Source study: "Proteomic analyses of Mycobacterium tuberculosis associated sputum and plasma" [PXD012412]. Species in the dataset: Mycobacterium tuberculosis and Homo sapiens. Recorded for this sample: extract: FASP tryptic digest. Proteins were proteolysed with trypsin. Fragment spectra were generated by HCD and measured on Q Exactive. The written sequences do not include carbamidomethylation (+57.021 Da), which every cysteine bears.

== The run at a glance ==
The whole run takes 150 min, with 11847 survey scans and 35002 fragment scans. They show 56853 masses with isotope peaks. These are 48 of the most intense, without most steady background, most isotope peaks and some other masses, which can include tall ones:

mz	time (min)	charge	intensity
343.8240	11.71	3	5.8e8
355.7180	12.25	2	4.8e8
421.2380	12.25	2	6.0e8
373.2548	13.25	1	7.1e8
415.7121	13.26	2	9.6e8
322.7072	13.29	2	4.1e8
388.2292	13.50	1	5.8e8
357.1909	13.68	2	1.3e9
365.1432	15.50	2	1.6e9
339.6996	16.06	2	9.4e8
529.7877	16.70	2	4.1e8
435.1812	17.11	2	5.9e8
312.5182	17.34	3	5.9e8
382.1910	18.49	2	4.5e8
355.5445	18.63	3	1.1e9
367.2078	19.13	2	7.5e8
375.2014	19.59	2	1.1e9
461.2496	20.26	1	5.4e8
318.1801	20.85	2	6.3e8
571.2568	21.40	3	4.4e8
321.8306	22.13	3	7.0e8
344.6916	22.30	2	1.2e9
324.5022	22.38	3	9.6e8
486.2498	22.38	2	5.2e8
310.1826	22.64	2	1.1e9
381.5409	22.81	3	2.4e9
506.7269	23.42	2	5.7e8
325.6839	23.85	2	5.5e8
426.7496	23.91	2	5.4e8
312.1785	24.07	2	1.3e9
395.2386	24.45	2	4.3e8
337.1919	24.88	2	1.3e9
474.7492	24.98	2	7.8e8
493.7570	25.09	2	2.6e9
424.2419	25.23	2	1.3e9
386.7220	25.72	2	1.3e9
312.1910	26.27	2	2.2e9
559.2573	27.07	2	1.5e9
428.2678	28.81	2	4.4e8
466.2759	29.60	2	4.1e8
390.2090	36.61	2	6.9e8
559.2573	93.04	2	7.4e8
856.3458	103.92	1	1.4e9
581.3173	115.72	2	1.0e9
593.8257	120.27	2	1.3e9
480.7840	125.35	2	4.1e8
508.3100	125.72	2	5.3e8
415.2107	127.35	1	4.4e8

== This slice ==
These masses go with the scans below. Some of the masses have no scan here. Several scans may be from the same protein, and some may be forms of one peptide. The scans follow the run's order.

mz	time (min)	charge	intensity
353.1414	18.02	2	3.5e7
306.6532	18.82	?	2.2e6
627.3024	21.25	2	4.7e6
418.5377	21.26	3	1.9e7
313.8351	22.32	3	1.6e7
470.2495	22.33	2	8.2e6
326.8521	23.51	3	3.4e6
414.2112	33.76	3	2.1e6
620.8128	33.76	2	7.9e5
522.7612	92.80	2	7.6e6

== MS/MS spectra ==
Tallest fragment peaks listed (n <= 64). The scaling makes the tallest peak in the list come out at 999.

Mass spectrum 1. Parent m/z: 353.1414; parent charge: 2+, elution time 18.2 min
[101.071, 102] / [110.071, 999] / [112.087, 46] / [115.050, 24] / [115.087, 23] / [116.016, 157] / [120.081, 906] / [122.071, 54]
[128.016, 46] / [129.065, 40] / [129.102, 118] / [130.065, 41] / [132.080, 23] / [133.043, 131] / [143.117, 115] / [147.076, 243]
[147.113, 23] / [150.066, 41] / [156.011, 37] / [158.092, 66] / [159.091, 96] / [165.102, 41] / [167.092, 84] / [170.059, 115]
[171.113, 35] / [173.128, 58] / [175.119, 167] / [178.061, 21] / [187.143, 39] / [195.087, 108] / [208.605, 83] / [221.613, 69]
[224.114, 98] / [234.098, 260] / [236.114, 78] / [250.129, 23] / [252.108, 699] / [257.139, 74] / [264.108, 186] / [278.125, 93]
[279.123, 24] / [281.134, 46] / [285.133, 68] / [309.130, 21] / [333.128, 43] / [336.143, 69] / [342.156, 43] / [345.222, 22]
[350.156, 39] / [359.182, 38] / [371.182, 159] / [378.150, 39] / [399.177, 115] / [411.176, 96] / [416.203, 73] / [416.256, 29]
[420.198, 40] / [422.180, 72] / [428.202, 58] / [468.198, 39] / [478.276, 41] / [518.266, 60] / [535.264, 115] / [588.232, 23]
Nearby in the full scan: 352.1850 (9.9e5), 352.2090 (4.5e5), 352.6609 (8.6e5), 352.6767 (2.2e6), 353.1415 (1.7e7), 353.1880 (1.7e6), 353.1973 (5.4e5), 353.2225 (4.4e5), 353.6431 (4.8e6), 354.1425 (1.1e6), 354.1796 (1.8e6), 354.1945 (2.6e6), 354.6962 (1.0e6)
Fragment ions: y2 +GA 147.08, b2 +GG 115.05, b3 +H 252.11, b4 +F 399.18, y2-H2O 129.07, b3-H2O 234.10, a3 224.11, a4 371.18, GH-CO internal 167.09, GH internal 195.09, HF-CO internal 257.14, HF internal 285.13, GHF internal 342.16, immonium H 110.07, immonium F 120.08, immonium C(cam) 133.04
Peptide call: GGHFCGA
Confidence in the match: 70%
Other possibilities: another sequence or form 30%
From: Neutrophil elastase (ELANE, P08246), if the peptide is right

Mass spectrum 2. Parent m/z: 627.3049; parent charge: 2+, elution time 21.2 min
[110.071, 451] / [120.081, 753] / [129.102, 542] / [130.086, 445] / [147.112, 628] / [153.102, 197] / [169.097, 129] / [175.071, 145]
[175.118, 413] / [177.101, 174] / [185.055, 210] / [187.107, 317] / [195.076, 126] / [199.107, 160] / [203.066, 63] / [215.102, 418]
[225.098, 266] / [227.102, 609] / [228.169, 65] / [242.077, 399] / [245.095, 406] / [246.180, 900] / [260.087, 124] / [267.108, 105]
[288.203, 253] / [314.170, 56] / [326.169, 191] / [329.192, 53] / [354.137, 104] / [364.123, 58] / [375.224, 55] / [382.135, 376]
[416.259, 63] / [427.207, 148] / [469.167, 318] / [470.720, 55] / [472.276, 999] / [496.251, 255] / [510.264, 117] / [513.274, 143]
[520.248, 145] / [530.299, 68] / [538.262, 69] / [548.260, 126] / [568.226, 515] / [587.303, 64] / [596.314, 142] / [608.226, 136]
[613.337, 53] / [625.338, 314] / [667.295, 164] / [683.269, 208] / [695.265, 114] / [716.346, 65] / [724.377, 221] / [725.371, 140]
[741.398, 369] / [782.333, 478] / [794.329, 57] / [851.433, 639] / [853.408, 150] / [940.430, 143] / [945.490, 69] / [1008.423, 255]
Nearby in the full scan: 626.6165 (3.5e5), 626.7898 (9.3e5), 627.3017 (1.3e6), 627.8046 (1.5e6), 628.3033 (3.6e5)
Fragment ions: y1 +K 147.11, y2 +V 246.18, y3 +E 375.22, y4 +P 472.28, y5 +D 587.30, y6 +E 716.35, y7 +H 853.41, y7²⁺ 427.21, y8 +S 940.43, y8²⁺ 470.72, y9²⁺ +V 520.25, b2 +VD 215.10, b3 +V 314.17, b5 +SH 538.26, b6 +E 667.30, b7 +D 782.33, b9 +PE 1008.42, y1-H2O 129.10, y1-NH3 130.09, y2-H2O 228.17, a2 187.11, a5 510.26, PEV internal 326.17, SHE internal 354.14, HED-H2O internal 364.12, HED internal 382.14, SHED internal 469.17, immonium H 110.07
Peptide call: VDVSHEDPEVK
Confidence in the match: 99%
Other possibilities: none
From: Immunoglobulin gamma-1 heavy chain (P0DOX5) (or a close relative)

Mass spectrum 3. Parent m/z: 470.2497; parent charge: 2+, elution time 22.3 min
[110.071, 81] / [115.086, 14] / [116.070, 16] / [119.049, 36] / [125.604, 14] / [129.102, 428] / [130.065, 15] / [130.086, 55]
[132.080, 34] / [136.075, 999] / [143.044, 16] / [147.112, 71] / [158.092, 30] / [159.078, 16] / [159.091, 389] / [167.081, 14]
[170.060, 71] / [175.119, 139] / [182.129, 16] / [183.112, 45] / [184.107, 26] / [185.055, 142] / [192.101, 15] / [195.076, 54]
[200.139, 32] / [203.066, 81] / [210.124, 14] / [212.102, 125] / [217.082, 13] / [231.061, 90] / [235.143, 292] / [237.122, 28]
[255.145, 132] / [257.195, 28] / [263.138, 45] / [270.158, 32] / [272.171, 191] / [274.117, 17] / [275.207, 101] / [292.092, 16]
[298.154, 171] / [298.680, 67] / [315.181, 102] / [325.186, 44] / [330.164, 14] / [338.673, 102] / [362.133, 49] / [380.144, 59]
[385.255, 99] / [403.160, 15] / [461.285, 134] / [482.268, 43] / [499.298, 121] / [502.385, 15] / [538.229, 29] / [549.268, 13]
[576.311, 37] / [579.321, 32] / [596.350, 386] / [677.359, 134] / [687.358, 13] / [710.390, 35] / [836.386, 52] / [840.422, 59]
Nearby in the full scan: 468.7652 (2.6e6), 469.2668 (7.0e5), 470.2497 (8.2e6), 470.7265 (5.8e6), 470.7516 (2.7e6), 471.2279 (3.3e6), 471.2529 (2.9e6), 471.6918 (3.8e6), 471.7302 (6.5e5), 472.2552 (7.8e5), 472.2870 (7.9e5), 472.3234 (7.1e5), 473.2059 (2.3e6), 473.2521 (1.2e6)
Fragment ions: y1 +K 147.11, y2 +K 275.21, y3 +W 461.29, y4 +D 576.31, y5 +T 677.36, y6 +Y 840.42, b2 +VY 263.14, y1-H2O 129.10, y1-NH3 130.09, y2-H2O 257.20, a2 235.14, YTD-H2O internal 362.13, YTD internal 380.14, TDW internal 403.16, immonium Y 136.08, immonium W 159.09
Peptide call: VYTDWKK
Confidence in the match: 95%
Other possibilities: none
From: Alpha-1-acid glycoprotein 1 (ORM1, P02763)

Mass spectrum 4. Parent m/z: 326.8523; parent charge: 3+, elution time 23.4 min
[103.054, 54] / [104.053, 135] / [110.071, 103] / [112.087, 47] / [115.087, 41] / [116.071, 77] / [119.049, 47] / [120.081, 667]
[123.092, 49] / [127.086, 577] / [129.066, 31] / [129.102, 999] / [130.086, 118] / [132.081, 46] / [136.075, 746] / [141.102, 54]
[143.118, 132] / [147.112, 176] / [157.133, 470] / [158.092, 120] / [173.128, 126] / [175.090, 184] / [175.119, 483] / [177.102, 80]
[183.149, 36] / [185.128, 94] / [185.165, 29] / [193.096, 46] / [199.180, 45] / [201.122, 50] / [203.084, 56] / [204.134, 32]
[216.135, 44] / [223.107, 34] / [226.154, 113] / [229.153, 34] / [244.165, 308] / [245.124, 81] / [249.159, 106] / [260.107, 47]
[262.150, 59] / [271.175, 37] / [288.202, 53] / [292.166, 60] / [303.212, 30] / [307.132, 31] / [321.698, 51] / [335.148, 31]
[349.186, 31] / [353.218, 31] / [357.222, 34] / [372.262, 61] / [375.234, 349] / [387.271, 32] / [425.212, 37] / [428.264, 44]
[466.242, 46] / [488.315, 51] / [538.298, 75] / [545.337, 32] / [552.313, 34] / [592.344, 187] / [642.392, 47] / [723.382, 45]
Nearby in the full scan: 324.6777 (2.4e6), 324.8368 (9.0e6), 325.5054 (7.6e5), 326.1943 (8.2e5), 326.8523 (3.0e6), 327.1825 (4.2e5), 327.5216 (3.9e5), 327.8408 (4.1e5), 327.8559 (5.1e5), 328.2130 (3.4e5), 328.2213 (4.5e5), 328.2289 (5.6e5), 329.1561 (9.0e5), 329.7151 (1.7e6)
Fragment ions: y1 +K 147.11, y2 +P 244.17, y3 +K 372.26, y5 +GY 592.34, y6 +M 723.38, b2 +AL 185.13, y1-H2O 129.10, y1-NH3 130.09, y2-H2O 226.15, a2 157.13, AMG internal 260.11, GYK internal 349.19, immonium M 104.05, immonium Y 136.08
Peptide call: ALAMGYKPK
Confidence in the match: 99%
Other possibilities: none
From: Trifunctional enzyme subunit beta, mitochondrial (HADHB, P55084)

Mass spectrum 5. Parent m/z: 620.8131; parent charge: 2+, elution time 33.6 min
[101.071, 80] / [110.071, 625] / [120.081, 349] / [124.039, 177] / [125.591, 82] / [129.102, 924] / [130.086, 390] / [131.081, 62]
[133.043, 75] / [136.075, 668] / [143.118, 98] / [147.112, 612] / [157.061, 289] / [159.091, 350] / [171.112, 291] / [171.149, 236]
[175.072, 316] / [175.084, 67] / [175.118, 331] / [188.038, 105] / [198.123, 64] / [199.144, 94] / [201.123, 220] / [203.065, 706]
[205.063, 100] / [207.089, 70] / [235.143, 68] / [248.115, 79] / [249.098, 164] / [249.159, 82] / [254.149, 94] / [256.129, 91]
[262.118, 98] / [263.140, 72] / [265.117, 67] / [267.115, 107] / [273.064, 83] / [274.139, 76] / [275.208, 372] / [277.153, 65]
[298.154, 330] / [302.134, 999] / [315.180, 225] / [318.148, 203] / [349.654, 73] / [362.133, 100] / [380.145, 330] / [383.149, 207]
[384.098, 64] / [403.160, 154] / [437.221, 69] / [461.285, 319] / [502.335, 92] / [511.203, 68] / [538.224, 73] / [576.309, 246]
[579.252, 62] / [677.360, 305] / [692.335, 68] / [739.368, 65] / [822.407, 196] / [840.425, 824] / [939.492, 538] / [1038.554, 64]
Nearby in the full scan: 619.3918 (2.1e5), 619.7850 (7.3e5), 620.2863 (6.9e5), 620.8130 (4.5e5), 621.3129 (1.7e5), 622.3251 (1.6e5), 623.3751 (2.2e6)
Compared with scan 3, this peptide measures about 301.13 Da heavier. The peaks in common include that scan's y1, y2, y3, y4, y5 and y6.
Fragment ions: y1 +K 147.11, y2 +K 275.21, y3 +W 461.29, y4 +D 576.31, y5 +T 677.36, y6 +Y 840.43, y7 +V 939.49, y8 +V 1038.55, b2 +SD 203.07, b3 +V 302.13, y1-H2O 129.10, y1-NH3 130.09, y6-H2O 822.41, a2 175.07, a3 274.14, VV-CO internal 171.15, VV internal 199.14, VY-CO internal 235.14, VY internal 263.14, YT internal 265.12, WK internal 315.18, YTD-H2O internal 362.13, YTD internal 380.15, TDW internal 403.16, immonium Y 136.08, immonium W 159.09
Peptide call: SDVVYTDWKK
Confidence in the match: 99%
Other possibilities: none
From: Alpha-1-acid glycoprotein 1 (ORM1, P02763)

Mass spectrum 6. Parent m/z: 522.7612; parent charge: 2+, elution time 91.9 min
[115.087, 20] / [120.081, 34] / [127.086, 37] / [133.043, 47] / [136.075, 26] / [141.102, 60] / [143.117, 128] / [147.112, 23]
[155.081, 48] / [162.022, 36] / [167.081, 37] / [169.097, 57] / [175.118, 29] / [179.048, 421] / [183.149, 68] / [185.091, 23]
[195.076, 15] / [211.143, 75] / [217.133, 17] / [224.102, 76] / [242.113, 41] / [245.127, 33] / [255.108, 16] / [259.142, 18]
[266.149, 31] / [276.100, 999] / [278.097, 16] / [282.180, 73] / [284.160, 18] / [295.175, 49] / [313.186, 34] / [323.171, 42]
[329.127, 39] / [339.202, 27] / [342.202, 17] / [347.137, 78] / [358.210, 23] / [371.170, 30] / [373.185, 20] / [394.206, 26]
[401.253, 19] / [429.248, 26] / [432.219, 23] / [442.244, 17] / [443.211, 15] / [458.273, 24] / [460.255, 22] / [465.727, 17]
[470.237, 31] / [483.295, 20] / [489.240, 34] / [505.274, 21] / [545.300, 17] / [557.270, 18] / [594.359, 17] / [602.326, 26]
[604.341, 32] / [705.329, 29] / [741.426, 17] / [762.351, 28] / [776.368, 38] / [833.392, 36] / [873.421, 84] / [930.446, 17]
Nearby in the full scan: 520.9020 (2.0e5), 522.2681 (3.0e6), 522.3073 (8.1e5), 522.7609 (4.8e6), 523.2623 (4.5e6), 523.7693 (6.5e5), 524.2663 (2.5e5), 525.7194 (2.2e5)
Fragment ions: y1 +C 179.05, y2 +P 276.10, y3 +A 347.14, y5 +PL 557.27, b2 +GP 155.08, b3 +S 242.11, y3-H2O 329.13, b3-H2O 224.10, b4-H2O 323.17, b5-H2O 470.24, a2 127.09, AP-CO internal 141.10, PS-H2O internal 167.08, AP internal 169.10, PL-CO internal 183.15, PS internal 185.09, PL internal 211.14, FP-CO internal 217.13, FP internal 245.13, PSV-H2O internal 266.15, PLA internal 282.18, PSV internal 284.16, FPL internal 358.21, FPLA internal 429.25, immonium F 120.08, immonium C(cam) 133.04
Peptide call: GPSVFPLAPC
Confidence in the match: 99%
Other possibilities: none
From: Immunoglobulin heavy constant gamma 2 (IGHG2, P01859) (or a close relative)

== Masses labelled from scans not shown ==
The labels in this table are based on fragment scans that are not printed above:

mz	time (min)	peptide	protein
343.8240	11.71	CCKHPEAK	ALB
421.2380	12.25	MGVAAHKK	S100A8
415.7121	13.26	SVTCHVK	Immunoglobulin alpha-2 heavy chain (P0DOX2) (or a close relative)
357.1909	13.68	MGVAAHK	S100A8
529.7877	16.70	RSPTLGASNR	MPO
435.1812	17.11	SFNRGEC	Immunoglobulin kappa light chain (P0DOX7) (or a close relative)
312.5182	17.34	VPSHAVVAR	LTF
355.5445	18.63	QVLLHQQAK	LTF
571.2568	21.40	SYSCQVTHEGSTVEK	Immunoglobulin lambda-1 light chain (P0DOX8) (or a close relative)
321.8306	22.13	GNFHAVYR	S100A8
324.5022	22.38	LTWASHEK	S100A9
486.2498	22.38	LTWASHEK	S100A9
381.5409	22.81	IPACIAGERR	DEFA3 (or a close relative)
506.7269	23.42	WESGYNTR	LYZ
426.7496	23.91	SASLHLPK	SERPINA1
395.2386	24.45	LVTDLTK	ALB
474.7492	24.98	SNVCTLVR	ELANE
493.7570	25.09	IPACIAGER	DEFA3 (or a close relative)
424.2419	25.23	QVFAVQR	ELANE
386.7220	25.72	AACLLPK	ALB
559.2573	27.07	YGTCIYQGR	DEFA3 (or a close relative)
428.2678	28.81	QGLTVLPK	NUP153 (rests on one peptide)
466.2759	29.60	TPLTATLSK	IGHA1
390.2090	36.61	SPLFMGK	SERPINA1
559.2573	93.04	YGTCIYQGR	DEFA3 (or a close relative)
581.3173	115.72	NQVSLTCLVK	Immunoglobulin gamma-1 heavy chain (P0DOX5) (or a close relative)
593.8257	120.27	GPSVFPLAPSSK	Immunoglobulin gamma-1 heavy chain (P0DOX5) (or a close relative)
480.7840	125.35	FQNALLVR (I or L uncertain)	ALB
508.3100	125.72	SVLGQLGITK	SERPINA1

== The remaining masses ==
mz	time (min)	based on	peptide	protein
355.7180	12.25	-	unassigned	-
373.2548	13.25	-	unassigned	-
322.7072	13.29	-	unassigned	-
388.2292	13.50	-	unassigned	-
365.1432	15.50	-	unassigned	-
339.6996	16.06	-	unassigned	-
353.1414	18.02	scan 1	GGHFCGA (uncertain)	ELANE, if the peptide is right
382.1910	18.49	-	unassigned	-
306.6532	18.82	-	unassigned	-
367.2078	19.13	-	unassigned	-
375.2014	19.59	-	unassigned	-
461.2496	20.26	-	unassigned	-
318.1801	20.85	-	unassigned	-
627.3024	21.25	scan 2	VDVSHEDPEVK	Immunoglobulin gamma-1 heavy chain (P0DOX5) (or a close relative)
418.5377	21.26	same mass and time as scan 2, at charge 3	VDVSHEDPEVK	Immunoglobulin gamma-1 heavy chain (P0DOX5) (or a close relative)
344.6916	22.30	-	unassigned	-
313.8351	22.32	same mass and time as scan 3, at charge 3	VYTDWKK	ORM1
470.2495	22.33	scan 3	VYTDWKK	ORM1
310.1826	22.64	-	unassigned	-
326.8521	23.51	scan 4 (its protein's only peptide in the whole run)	ALAMGYKPK	HADHB (rests on one peptide)
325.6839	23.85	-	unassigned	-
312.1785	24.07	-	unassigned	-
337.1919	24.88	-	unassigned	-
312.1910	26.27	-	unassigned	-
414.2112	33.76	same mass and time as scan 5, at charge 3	SDVVYTDWKK	ORM1
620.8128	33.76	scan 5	SDVVYTDWKK	ORM1
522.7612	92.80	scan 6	GPSVFPLAPC	IGHG2 (or a close relative)
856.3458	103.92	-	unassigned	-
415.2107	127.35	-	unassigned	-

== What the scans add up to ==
- Scans 3 and 5: 2 peptides of Alpha-1-acid glycoprotein 1 (ORM1, P02763). These scans cover residues 171-180 of its 201 residues.